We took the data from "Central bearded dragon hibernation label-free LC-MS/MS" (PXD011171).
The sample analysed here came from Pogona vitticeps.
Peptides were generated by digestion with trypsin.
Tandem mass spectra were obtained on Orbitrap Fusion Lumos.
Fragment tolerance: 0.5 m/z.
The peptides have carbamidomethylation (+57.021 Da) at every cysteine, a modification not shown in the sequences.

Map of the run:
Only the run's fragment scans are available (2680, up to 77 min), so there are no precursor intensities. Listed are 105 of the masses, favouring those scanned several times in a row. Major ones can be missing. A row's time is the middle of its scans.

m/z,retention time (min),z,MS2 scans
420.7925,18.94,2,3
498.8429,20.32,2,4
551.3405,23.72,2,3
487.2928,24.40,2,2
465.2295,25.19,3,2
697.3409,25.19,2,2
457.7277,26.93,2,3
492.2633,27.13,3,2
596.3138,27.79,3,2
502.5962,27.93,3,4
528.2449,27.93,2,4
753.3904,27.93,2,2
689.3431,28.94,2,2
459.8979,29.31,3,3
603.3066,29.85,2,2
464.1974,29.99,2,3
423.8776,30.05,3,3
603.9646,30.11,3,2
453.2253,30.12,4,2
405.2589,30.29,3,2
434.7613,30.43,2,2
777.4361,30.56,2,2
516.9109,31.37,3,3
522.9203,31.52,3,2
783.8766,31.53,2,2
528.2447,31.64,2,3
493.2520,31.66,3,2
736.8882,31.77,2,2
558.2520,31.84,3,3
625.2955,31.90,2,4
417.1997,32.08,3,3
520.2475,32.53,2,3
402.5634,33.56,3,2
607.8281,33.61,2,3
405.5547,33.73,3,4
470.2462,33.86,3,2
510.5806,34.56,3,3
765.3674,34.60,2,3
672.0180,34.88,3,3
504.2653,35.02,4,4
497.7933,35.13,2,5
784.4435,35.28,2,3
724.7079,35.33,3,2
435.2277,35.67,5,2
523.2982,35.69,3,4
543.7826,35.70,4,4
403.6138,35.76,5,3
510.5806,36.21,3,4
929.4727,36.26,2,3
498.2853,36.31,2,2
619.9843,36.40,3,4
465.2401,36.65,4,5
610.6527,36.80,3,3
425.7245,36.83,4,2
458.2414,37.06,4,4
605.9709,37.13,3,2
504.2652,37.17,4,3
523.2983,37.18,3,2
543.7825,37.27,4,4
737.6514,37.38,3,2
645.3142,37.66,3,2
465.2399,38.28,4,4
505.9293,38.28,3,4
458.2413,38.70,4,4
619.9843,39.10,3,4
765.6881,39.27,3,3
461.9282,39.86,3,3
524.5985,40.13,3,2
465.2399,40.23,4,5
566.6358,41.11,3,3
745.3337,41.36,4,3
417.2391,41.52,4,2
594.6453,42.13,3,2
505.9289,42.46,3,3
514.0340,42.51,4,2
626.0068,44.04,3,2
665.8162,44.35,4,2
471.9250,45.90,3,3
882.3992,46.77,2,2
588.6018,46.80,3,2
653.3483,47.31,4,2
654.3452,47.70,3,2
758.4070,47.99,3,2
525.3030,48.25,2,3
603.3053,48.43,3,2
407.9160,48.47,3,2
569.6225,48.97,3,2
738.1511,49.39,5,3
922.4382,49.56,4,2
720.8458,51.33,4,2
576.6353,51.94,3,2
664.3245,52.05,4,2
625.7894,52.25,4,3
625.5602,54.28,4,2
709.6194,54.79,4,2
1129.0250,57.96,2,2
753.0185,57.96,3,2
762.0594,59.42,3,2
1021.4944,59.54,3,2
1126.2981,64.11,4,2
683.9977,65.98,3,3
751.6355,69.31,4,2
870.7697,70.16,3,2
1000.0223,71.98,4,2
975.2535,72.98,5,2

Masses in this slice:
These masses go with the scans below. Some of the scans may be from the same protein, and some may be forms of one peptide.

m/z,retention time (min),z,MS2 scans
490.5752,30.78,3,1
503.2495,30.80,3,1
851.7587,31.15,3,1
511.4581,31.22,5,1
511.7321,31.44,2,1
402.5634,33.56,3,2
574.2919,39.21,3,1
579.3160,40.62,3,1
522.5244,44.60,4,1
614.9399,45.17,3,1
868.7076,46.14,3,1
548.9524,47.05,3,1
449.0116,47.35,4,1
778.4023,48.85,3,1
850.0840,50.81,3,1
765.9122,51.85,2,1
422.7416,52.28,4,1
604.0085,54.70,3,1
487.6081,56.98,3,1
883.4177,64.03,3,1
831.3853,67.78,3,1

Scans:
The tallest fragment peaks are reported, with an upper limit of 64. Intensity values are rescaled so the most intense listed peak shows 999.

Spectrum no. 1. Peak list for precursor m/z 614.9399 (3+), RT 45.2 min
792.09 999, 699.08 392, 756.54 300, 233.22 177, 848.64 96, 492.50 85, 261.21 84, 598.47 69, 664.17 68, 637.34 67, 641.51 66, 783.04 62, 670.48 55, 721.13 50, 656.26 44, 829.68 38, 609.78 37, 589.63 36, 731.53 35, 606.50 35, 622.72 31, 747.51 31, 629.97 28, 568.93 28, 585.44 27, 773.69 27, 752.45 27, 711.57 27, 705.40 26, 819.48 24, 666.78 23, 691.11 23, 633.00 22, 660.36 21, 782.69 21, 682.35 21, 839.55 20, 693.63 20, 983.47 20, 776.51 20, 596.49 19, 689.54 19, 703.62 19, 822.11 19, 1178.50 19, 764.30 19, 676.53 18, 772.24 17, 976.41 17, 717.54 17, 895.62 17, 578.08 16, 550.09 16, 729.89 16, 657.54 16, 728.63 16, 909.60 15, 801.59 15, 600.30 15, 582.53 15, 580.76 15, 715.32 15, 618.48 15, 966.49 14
Peak identities: 792.09 = y14(2+) | 699.08 = y12(2+) | 756.54 = y13(2+) | 233.22 = a2 | 848.64 = y15(2+) | 492.50 = y7(2+) | 261.21 = b2 | 598.47 = y9(2+) | 670.48 = y11(2+) | 609.78 = b12-H2O(2+) | 705.40 = y5-NH3
Assignment: FLADGGSPDTCDEFRR (confident)
Source protein: Ankyrin repeat domain-containing protein 2 (ANKRD2, A0A6J0V636)

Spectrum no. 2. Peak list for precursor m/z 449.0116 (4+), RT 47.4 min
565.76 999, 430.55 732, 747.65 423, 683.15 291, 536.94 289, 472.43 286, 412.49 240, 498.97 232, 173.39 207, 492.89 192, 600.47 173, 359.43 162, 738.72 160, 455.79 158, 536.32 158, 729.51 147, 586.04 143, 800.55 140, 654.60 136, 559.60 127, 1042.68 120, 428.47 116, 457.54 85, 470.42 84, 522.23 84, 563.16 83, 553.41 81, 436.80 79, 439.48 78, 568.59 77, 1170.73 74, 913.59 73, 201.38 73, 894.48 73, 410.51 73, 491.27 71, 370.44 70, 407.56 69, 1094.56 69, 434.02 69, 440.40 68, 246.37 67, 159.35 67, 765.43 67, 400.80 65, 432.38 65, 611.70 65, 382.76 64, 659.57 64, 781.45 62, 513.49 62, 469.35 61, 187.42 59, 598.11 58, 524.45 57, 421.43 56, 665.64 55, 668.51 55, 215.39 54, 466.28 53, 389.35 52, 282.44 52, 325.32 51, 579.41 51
Peak identities: 565.76 = y15(3+) | 747.65 = y13(2+) | 683.15 = y12(2+) | 472.43 = y4 | 498.97 = y13(3+) | 600.47 = y5 | 359.43 = y3 | 455.79 = y12(3+) | 536.32 = y14(3+) | 729.51 = y6 | 586.04 = y10(2+) | 800.55 = y7 | 654.60 = y11(2+) | 1042.68 = y9 | 457.54 = y8(2+) | 522.23 = y9(2+) | 1170.73 = y10 | 913.59 = y8 | 400.80 = y7(2+)
Assignment: VSLEGHKEIAEKLLAR (confident)
Source protein: Ankyrin repeat domain-containing protein 2 (ANKRD2, A0A6J0V636)

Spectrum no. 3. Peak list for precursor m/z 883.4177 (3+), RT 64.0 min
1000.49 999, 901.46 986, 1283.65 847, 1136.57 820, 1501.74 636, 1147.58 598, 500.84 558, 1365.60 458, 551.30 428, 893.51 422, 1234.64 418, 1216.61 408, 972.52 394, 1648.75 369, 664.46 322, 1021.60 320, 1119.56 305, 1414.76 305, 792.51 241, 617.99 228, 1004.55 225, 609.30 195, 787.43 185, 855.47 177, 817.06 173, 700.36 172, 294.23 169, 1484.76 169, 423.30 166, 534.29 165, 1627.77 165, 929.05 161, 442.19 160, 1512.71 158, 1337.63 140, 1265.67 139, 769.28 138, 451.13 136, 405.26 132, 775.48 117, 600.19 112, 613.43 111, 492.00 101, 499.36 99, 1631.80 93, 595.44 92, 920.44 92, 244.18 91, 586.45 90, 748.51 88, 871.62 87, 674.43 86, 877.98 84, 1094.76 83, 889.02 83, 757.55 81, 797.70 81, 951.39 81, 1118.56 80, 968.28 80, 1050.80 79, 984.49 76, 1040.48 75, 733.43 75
Peak identities: 1000.49 = b11 | 901.46 = b10 | 1283.65 = y10 | 1136.57 = y9 | 1501.74 = y12 | 1147.58 = b12 | 500.84 = b11(2+) | 1365.60 = b14 | 551.30 = y4 | 893.51 = y7 | 1234.64 = b13 | 1216.61 = b13-H2O | 972.52 = a11 | 1648.75 = y13 | 664.46 = y5 | 1021.60 = y8 | 1414.76 = y11 | 792.51 = y6 | 617.99 = b13(2+) | 1004.55 = y8-NH3 | 787.43 = b9 | 700.36 = b8 | 294.23 = y2 | 1484.76 = a15 or y12-NH3 | 423.30 = y3 | 534.29 = y4-NH3 | 1627.77 = b16 | 929.05 = b18(2+) | 1512.71 = b15 | 1265.67 = y10-H2O | 451.13 = b10(2+) | 405.26 = y3-H2O | 775.48 = y6-NH3 | 613.43 = b7 | 499.36 = b5 | 1631.80 = y13-NH3 | 674.43 = b14-H2O(2+) | 1118.56 = y9-H2O | 1040.48 = b20-H2O(2+)
Assignment: RAAAEGGSSNVFSMFDQTQIQEFK (confident)
Source protein: Myosin regulatory light chain 11 (MYL11, A0A6J0V8L8)

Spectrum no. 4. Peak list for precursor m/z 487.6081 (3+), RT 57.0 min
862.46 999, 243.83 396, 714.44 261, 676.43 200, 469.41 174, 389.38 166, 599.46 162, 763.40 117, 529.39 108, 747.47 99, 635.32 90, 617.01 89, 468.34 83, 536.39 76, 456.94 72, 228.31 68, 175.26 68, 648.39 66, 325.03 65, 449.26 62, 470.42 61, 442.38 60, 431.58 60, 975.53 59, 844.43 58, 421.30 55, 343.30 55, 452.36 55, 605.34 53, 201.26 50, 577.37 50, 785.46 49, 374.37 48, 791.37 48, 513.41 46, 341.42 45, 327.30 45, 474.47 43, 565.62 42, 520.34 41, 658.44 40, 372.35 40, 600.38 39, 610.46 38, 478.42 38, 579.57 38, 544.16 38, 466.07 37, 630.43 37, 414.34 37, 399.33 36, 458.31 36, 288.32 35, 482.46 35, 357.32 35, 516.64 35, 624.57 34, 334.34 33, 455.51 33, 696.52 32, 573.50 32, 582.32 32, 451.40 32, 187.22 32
Peak identities: 862.46 = b8 | 243.83 = y4(2+) | 714.44 = y6 | 676.43 = b6 | 469.41 = y4-NH3 | 389.38 = y3 | 599.46 = y5 | 529.39 = b5 | 747.47 = b7 | 635.32 = b12-H2O(2+) or b12-NH3(2+) | 468.34 = y4-H2O | 228.31 = b2 | 175.26 = y1 | 470.42 = y4-NH3+i | 975.53 = b9 | 785.46 = y7 | 374.37 = b7(2+) | 327.30 = b3 | 658.44 = b6-H2O | 600.38 = y5+i | 414.34 = b4 | 288.32 = y2
Assignment: VKVSDFADIPTLR (confident)
Source protein: Mimecan (OGN, A0A6J0UNM0)

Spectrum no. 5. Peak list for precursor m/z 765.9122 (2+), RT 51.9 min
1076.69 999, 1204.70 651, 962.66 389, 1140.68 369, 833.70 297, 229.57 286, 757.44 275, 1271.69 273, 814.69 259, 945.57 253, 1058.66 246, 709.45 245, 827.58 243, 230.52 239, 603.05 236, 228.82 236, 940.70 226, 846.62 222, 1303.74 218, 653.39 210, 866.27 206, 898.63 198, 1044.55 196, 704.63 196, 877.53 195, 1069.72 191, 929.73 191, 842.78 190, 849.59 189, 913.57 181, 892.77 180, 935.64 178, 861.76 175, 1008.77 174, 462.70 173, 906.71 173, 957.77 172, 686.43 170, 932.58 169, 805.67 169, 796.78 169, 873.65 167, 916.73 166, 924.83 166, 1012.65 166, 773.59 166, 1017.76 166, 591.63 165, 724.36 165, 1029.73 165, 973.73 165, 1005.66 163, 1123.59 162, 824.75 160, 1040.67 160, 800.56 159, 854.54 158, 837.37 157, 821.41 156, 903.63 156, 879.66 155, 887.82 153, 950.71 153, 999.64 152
Peak identities: 1076.69 = y9 | 1204.70 = y10 | 962.66 = y8 | 1140.68 = b10 | 833.70 = y7 | 1271.69 = b11 | 945.57 = y8-NH3 | 1058.66 = y9-H2O | 827.58 = b7 | 603.05 = y10(2+) | 940.70 = b8 | 1303.74 = y11 | 704.63 = y6 | 1069.72 = b9 | 591.63 = y5
Assignment: LNVKNEELEAMIK (confident)
Source protein: Myosin regulatory light chain 11 (MYL11, A0A6J0V8L8)

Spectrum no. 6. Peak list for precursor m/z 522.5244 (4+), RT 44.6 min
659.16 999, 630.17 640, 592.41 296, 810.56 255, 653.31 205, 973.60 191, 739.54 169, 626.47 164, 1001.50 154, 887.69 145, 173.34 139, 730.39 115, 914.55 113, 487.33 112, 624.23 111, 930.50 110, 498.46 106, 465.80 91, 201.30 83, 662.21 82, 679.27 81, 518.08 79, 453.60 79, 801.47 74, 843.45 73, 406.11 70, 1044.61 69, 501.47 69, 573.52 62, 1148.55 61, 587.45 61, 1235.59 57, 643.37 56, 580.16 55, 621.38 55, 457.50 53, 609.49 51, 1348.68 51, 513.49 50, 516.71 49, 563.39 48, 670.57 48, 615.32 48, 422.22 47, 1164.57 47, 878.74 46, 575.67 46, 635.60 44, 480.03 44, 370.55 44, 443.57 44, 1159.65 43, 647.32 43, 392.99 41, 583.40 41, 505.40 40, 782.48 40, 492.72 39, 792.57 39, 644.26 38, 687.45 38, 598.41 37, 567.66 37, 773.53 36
Peak identities: 659.16 = y17(3+) | 592.41 = y15(3+) | 810.56 = y7 | 973.60 = y8 | 739.54 = y6 | 626.47 = y5 | 887.69 = y15(2+) | 173.34 = a2 | 487.33 = y8(2+) | 498.46 = y4 | 201.30 = b2 | 1044.61 = y9 | 609.49 = y5-NH3 | 1348.68 = b12 | 1159.65 = y10 | 782.48 = b7-H2O | 792.57 = y7-H2O
Assignment: LSISRENQDAYAIKSYTK (confident)
Source protein: acetyl-CoA C-acetyltransferase (ACAT1, A0A6J0UHU2)

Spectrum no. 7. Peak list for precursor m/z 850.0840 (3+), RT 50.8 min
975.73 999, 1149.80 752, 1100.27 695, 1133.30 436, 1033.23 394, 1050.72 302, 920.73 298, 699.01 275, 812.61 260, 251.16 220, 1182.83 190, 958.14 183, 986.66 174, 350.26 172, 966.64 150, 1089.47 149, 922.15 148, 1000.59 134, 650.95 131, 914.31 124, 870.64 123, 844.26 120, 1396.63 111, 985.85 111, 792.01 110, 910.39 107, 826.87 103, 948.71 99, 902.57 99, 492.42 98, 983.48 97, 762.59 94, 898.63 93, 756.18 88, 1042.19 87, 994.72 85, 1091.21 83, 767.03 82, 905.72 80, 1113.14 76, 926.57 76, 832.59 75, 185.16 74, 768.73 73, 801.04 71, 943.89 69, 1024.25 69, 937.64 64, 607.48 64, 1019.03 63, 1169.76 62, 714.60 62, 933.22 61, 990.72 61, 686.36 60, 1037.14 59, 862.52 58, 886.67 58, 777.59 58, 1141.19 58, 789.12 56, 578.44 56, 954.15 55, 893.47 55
Against scan 1, this peptide measures about 705.43 Da heavier. Recurring here: that scan's y7(2+), y12(2+), y13(2+) and y14(2+). Moved by the same mass: scan 1's b2 to 966.64 (b8 here).
Peak identities: 1149.80 = y20(2+) | 1100.27 = y19(2+) | 1050.72 = y18(2+) | 699.01 = y12(2+) | 812.61 = y21(3+) | 251.16 = b2 | 350.26 = b3 | 966.64 = b8 | 922.15 = y16(2+) | 914.31 = b17(2+) | 844.26 = p-H2O(3+) | 1396.63 = y12 | 985.85 = y17(2+) | 792.01 = y14(2+) | 948.71 = b8-H2O | 492.42 = y7(2+) | 983.48 = y7 | 756.18 = y13(2+) | 1091.21 = y19-H2O(2+) | 767.03 = y20(3+) | 607.48 = y4 | 578.44 = b5
Assignment: LHVVEKFLADGGSPDTCDEFRR (fairly confident)
Source protein: Ankyrin repeat domain-containing protein 2 (ANKRD2, A0A6J0V636)

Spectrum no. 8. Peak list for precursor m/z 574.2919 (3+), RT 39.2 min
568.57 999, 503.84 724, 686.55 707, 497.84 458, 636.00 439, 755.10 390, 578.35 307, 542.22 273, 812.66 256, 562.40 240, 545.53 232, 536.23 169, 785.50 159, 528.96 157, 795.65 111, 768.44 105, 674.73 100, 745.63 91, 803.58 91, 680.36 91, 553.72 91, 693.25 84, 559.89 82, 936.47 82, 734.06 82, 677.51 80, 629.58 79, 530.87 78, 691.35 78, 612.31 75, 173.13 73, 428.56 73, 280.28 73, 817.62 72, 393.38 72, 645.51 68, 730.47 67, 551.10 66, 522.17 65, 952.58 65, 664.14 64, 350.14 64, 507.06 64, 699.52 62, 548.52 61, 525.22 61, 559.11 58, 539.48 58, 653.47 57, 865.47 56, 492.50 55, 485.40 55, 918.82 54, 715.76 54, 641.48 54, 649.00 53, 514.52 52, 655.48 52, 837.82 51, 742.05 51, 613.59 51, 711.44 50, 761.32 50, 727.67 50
Peak identities: 568.57 = p-H2O(3+) | 503.84 = y13(3+) | 686.55 = y12(2+) | 636.00 = y11(2+) | 755.10 = y13(2+) | 578.35 = y10(2+) | 542.22 = y14(3+) or y4-NH3 | 812.66 = y14(2+) | 785.50 = y6 | 528.96 = y9(2+) | 768.44 = y6-NH3 | 803.58 = y14-H2O(2+) | 936.47 = b9 | 677.51 = y12-H2O(2+) | 350.14 = b3 | 865.47 = b8 | 485.40 = y8(2+)
Assignment: PDHTDVSLAPEERVR (confident)
Source protein: STAM-binding protein (STAMBP, A0A6J0SPN8)

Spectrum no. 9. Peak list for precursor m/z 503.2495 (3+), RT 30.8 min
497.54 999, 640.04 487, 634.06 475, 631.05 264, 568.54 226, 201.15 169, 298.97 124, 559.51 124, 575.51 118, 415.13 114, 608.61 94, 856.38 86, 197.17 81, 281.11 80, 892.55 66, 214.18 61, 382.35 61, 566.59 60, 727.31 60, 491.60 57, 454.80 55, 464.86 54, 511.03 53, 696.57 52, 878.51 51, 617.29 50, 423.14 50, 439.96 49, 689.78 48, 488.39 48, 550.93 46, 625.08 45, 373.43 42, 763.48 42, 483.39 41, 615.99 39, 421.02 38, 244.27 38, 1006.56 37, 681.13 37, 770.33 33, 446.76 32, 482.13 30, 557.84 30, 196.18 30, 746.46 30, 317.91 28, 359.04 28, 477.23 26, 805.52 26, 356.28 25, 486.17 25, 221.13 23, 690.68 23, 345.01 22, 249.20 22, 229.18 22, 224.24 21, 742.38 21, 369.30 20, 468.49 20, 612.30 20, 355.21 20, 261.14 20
Peak identities: 634.06 = y10(2+) | 568.54 = y9(2+) | 559.51 = y9-H2O(2+) | 856.38 = b7-H2O | 214.18 = a2 | 878.51 = y7 | 439.96 = y7(2+) | 763.48 = y6 | 244.27 = y2 | 1006.56 = y8 | 612.30 = b5-H2O | 355.21 = b3-H2O
Assignment: QIMEQDEHPRPK (confident)
Source protein: 3-ketoacyl-CoA thiolase, mitochondrial (ACAA2, A0A6J0VCB2)

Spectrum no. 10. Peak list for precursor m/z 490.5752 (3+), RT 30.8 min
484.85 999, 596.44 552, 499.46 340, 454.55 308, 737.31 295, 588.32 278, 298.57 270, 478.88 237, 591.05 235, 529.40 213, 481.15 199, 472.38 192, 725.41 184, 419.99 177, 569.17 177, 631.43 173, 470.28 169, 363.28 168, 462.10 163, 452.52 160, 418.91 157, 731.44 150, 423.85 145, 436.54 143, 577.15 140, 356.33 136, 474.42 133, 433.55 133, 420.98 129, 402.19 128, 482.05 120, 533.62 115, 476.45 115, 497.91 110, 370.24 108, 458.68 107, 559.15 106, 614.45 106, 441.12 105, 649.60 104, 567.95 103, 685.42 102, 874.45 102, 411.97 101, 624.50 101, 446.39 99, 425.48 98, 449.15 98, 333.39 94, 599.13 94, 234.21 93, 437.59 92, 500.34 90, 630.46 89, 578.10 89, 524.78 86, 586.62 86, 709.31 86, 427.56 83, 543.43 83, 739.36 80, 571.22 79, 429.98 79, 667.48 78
Peak identities: 484.85 = p-H2O(3+) | 596.44 = y6 | 499.46 = y5 | 737.31 = b7 | 472.38 = b4 | 874.45 = b8 | 500.34 = y5+i | 543.43 = y11(2+)
Assignment: HCSSPPAHPPGVAR (confident)
Source protein: Ankyrin repeat domain-containing protein 2 (ANKRD2, A0A6J0V636)

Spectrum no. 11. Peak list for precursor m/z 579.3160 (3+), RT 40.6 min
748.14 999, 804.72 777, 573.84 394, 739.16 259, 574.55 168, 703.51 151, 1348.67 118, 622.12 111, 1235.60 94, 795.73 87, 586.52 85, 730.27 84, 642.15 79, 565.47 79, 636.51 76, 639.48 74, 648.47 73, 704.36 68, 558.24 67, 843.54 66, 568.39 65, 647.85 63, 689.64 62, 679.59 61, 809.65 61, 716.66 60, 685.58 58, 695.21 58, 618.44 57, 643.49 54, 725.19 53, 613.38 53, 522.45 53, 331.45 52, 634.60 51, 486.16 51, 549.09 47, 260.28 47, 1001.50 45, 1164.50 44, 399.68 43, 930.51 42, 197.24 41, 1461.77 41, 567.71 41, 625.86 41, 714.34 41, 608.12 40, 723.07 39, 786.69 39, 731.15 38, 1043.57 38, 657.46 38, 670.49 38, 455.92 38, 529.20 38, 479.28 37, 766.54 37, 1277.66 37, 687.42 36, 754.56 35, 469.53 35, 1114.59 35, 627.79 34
Peak identities: 748.14 = y13(2+) | 804.72 = y14(2+) | 739.16 = b13(2+) or y13-H2O(2+) | 703.51 = b12(2+) | 622.12 = b11(2+) | 795.73 = b14(2+) or y14-H2O(2+) | 586.52 = b10(2+) | 730.27 = b13-H2O(2+) or b13-NH3(2+) | 565.47 = y5 | 647.85 = y11(2+) | 685.58 = b6 | 260.28 = y2
Assignment: KLSISRENQDAYAIK (confident)
Source protein: acetyl-CoA C-acetyltransferase (ACAT1, A0A6J0UHU2)

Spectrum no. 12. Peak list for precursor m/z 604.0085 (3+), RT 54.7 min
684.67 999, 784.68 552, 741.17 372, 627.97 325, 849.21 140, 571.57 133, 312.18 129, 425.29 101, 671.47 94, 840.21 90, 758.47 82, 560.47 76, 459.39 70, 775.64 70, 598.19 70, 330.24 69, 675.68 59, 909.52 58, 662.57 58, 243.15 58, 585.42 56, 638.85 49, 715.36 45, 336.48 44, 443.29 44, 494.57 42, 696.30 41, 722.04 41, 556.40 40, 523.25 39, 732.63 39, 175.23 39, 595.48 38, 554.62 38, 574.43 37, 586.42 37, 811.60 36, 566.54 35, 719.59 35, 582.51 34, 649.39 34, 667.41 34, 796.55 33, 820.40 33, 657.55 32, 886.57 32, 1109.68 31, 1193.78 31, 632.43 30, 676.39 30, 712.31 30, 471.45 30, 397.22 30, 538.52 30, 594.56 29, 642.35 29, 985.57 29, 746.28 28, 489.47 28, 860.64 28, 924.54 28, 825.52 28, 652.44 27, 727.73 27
Peak identities: 684.67 = y12(2+) | 784.68 = y14(2+) | 741.17 = y13(2+) | 627.97 = y11(2+) | 849.21 = y15(2+) | 571.57 = y10(2+) | 312.18 = b3-H2O | 425.29 = b4-H2O | 671.47 = y6 | 840.21 = y15-H2O(2+) | 758.47 = y7 | 459.39 = y4 | 330.24 = b3 | 243.15 = b2 | 443.29 = b4 | 175.23 = y1 | 574.43 = y5 | 886.57 = y8 | 676.39 = b12(2+) | 985.57 = y9 | 924.54 = b8 | 825.52 = b7
Assignment: (+42.01)-AESIIIRVQSPDGVKR (confident)
Source protein: Nuclear protein localization protein 4 homolog (NPLOC4, A0A6J0VE62)

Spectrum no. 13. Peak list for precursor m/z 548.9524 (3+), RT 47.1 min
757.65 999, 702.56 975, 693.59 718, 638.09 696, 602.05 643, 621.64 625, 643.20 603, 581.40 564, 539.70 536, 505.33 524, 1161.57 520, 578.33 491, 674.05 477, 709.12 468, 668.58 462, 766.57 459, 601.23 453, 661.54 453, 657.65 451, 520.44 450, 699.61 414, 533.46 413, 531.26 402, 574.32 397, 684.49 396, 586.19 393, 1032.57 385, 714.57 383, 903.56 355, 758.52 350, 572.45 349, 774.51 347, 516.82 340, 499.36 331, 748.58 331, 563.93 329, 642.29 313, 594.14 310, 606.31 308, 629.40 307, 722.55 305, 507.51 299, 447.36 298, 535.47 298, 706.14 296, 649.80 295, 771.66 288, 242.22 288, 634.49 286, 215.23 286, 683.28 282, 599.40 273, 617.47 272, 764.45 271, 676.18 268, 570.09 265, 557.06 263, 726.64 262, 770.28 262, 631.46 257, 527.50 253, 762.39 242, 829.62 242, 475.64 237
Peak identities: 702.56 = y11(2+) | 638.09 = y10(2+) | 581.40 = y9(2+) | 1161.57 = y9 | 766.57 = y12(2+) | 661.54 = y5 | 533.46 = y4 | 1032.57 = y8 | 903.56 = y7 | 774.51 = y6 | 516.82 = y8(2+) | 242.22 = b2 | 557.06 = b9(2+)
Assignment: IQEIEEELQKTER (confident)
Source protein: Transport and Golgi organization protein 1 homolog isoform X1 (MIA3, A0A6J0T0P7)

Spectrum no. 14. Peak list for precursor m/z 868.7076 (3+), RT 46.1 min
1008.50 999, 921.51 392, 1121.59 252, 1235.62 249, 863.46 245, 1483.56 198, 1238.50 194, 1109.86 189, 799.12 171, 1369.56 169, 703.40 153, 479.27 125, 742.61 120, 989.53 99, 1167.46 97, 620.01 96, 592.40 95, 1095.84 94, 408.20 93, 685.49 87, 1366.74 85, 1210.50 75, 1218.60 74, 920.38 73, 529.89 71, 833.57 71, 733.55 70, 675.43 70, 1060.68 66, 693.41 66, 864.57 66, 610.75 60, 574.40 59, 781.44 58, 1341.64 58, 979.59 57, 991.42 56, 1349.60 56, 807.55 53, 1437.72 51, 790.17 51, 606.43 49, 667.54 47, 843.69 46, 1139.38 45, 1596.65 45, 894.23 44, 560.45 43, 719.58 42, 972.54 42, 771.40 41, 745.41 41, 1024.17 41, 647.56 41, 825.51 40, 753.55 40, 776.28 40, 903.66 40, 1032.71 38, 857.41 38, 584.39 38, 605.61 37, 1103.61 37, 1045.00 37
Peak identities: none
Assignment: no confident match

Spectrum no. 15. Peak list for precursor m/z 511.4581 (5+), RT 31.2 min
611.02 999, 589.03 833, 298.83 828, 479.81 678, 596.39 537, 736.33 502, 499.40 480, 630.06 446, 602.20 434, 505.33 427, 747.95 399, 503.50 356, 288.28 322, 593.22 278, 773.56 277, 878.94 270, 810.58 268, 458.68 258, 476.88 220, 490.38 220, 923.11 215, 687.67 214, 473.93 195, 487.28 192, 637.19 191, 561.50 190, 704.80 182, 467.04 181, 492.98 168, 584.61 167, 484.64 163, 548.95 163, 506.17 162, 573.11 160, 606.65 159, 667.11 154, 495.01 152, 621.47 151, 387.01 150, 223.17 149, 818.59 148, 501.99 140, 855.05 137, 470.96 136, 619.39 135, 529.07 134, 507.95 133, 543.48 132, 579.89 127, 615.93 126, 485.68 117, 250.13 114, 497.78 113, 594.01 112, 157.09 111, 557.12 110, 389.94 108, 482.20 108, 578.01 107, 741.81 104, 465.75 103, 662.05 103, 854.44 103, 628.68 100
Compared with scan 10, this peptide measures about 1083.55 Da heavier. Recurring here: scan 10's y5, y6 and y11(2+).
Peak identities: 298.83 = y6(2+) | 596.39 = y6 | 499.40 = y5 | 747.95 = y20(3+) | 667.11 = y13(2+) | 543.48 = y11(2+)
Assignment: LAQEEEQKKHCSSPPAHPPGVAR (fairly confident)
Source protein: Ankyrin repeat domain-containing protein 2 (ANKRD2, A0A6J0V636)

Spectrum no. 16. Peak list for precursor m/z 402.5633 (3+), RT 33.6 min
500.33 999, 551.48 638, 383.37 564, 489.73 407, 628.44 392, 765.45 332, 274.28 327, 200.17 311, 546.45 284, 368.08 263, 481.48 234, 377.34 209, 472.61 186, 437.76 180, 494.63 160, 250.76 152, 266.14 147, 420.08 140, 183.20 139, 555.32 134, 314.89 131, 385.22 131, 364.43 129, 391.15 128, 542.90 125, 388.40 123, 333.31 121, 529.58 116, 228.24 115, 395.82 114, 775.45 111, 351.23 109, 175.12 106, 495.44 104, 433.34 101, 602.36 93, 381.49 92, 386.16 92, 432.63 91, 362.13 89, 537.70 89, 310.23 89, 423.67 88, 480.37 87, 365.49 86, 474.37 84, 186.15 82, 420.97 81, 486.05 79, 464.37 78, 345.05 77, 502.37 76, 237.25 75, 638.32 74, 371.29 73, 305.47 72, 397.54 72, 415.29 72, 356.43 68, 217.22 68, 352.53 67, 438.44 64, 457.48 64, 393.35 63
Peak identities: 500.33 = y4 | 383.37 = y6(2+) | 489.73 = y8(2+) | 628.44 = y5 | 765.45 = y6 | 274.28 = y2 | 200.17 = a2 | 546.45 = y9(2+) | 314.89 = y5(2+) | 385.22 = y3-H2O | 228.24 = b2 | 175.12 = y1 | 393.35 = b7-H2O(2+)
Assignment: NLNVHKPEVR (confident)
Source protein: Protein-lysine methyltransferase METTL21C isoform X1 (METTL21C, A0ABM5FZA7)

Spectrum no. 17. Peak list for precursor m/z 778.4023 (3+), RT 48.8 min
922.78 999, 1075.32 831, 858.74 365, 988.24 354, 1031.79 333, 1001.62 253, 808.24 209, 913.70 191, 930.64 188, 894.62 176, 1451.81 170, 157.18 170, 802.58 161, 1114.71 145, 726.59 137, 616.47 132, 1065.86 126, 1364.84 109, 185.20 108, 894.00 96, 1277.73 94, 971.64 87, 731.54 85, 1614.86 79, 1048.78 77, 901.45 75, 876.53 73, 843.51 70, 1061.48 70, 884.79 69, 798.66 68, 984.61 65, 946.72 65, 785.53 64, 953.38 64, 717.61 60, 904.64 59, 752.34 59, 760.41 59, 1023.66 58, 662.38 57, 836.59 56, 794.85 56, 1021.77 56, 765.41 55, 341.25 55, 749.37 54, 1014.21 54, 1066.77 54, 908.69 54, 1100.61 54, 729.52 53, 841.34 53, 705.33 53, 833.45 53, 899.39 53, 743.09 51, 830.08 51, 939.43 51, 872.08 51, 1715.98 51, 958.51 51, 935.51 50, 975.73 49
Peak identities: none
Assignment: no peptide assigned

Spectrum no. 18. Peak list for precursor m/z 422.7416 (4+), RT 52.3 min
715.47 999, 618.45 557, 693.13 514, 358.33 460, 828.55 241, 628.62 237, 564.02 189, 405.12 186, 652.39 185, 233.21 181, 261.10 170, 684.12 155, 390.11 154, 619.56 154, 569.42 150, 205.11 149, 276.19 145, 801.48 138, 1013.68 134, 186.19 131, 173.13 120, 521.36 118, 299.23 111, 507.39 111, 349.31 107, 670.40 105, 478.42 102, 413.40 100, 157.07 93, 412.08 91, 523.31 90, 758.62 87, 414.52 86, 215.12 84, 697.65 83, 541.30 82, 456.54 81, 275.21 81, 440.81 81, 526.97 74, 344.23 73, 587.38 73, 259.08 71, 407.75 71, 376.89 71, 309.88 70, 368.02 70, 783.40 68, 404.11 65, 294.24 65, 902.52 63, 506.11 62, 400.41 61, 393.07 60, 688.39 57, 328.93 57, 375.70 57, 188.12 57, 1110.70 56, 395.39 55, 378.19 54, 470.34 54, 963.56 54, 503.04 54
Peak identities: 715.47 = y6 | 618.45 = y5 | 693.13 = y12(2+) | 828.55 = y7 | 628.62 = y11(2+) | 564.02 = y10(2+) | 684.12 = y12-H2O(2+) | 619.56 = y5+i | 276.19 = a3 | 1013.68 = y9 | 173.13 = b2 | 521.36 = y4 | 507.39 = y9(2+) | 478.42 = b9-H2O(2+) | 758.62 = y13(2+) | 275.21 = y2 | 526.97 = b10-H2O(2+) | 309.88 = y5(2+)
Assignment: ATMEELGKLPPVFKK (confident)
Source protein: 3-ketoacyl-CoA thiolase, mitochondrial (ACAA2, A0A6J0VCB2)

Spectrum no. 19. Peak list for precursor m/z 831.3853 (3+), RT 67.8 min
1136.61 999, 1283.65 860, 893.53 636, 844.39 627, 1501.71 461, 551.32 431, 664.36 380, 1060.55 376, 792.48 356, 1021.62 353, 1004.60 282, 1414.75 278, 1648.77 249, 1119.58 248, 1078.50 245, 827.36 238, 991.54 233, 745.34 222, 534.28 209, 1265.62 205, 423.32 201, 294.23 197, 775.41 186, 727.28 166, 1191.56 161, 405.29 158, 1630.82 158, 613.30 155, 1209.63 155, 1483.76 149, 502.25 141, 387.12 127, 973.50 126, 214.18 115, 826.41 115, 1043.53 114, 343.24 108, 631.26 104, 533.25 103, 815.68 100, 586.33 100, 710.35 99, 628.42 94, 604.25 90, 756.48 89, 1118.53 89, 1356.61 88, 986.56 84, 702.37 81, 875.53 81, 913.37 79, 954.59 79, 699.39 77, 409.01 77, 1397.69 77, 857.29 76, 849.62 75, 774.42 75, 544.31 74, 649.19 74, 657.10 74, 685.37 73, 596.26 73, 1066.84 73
Compared with scan 3, the neutral mass is about 156.10 Da lighter. Recurring here: scan 3's y6, y7, y8, y9, y10, y11, y12 and y13. Moved by the same mass: that scan's b5 to 343.24 (b4 here), b8 to 544.31 (b7 here), b9 to 631.26 (b8 here), b10 to 745.34 (b9 here), b11 to 844.39 (b10 here).
Peak identities: 1136.61 = y9 | 1283.65 = y10 | 893.53 = y7 | 844.39 = b10 | 1501.71 = y12 | 551.32 = y4 | 664.36 = y5 | 1060.55 = b12-H2O | 792.48 = y6 | 1021.62 = y8 | 1004.60 = y8-NH3 | 1414.75 = y11 | 1648.77 = y13 | 1119.58 = y9-NH3 | 1078.50 = b12 | 827.36 = b10-NH3 | 991.54 = b11 | 745.34 = b9 | 534.28 = y4-NH3 | 1265.62 = y10-H2O | 423.32 = y3 | 294.23 = y2 | 775.41 = y6-NH3 | 727.28 = b9-H2O or b15-H2O(2+) | 1191.56 = b13-H2O | 405.29 = y3-H2O | 1630.82 = y13-H2O | 613.30 = b8-H2O | 1209.63 = b13 | 1483.76 = y12-H2O | 973.50 = b11-H2O | 214.18 = b3 | 826.41 = b10-H2O | 343.24 = b4 | 631.26 = b8 | 533.25 = y4-H2O | 1118.53 = y9-H2O | 1356.61 = b14 | 875.53 = y7-H2O | 1397.69 = y11-NH3 | 774.42 = y6-H2O | 544.31 = b7 | 596.26 = b13-H2O(2+)
Assignment: AAAEGGSSNVFSMFDQTQIQEFK (confident)
Source protein: Myosin regulatory light chain 11 (MYL11, A0A6J0V8L8)

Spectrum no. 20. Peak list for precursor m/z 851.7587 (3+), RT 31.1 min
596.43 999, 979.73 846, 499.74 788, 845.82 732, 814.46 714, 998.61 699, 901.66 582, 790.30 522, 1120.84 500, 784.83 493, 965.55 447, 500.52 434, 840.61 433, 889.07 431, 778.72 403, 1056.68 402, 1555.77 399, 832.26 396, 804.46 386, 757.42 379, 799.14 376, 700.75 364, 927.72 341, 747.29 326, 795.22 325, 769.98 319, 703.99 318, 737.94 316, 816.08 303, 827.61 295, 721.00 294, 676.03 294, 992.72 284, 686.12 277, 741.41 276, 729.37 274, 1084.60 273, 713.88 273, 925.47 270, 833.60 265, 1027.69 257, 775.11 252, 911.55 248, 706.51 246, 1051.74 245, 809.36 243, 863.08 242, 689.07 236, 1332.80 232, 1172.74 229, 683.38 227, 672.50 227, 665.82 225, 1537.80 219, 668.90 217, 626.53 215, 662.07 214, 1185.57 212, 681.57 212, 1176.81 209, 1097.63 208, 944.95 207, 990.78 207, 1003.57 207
Peak identities: 596.43 = y6 | 979.73 = b17(2+) | 845.82 = p-H2O(3+) | 814.46 = y22(3+) | 998.61 = y10 | 901.66 = y9 | 778.72 = b13(2+) | 1056.68 = y19(2+) | 1555.77 = b13 | 804.46 = y8 | 927.72 = y17(2+) | 686.12 = b18(3+) | 1084.60 = b9 | 1332.80 = y13 | 1172.74 = y12 | 683.38 = b6-NH3 | 1537.80 = b13-H2O | 662.07 = y18(3+) | 1185.57 = y21(2+)
Assignment: LAQEEEQKKHCSSPPAHPPGVAR (confident)
Source protein: Ankyrin repeat domain-containing protein 2 (ANKRD2, A0A6J0V636)

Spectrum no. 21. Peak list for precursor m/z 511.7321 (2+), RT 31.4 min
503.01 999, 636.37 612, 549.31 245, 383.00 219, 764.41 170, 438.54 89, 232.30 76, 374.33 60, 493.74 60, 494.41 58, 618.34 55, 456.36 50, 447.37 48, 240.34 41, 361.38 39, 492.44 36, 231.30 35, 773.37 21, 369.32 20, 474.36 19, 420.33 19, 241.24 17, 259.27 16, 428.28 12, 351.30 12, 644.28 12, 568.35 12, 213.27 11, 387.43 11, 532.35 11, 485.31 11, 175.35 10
Peak identities: none
Assignment: unidentified

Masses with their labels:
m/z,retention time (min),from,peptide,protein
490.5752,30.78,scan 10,HCSSPPAHPPGVAR,ANKRD2
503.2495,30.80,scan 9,QIMEQDEHPRPK,ACAA2
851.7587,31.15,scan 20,LAQEEEQKKHCSSPPAHPPGVAR,ANKRD2
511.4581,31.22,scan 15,LAQEEEQKKHCSSPPAHPPGVAR,ANKRD2
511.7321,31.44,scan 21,no label,-
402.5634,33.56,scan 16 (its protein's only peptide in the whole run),NLNVHKPEVR,METTL21C (rests on one peptide)
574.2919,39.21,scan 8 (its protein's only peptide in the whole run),PDHTDVSLAPEERVR,STAMBP (rests on one peptide)
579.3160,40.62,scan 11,KLSISRENQDAYAIK,ACAT1
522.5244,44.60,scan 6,LSISRENQDAYAIKSYTK,ACAT1
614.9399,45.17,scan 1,FLADGGSPDTCDEFRR,ANKRD2
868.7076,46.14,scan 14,no label,-
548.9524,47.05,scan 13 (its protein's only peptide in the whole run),IQEIEEELQKTER,MIA3 (rests on one peptide)
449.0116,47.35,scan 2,VSLEGHKEIAEKLLAR,ANKRD2
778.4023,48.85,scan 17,no label,-
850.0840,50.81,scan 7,LHVVEKFLADGGSPDTCDEFRR,ANKRD2
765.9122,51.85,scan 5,LNVKNEELEAMIK,MYL11
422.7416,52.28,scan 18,ATMEELGKLPPVFKK,ACAA2
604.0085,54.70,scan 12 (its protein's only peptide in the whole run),(+42.01)-AESIIIRVQSPDGVKR,NPLOC4 (rests on one peptide)
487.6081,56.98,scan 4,VKVSDFADIPTLR,OGN
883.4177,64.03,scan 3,RAAAEGGSSNVFSMFDQTQIQEFK,MYL11
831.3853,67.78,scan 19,AAAEGGSSNVFSMFDQTQIQEFK,MYL11

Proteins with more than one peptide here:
- Scans 1, 2, 7, 10, 15 and 20: 5 peptides of Ankyrin repeat domain-containing protein 2 (ANKRD2, A0A6J0V636). These scans cover residues 18-40, 129-150 and 156-171 of its 311 residues.
- Scans 3, 5 and 19: 3 peptides of Myosin regulatory light chain 11 (MYL11, A0A6J0V8L8). These scans cover residues 9-32 and 61-73 of its 170 residues.
- Scans 6 and 11: 2 peptides of acetyl-CoA C-acetyltransferase (ACAT1, A0A6J0UHU2). These scans cover residues 192-210 of its 416 residues.
- Scans 9 and 18: 2 peptides of 3-ketoacyl-CoA thiolase, mitochondrial (ACAA2, A0A6J0VCB2). These scans cover residues 215-241 of its 397 residues.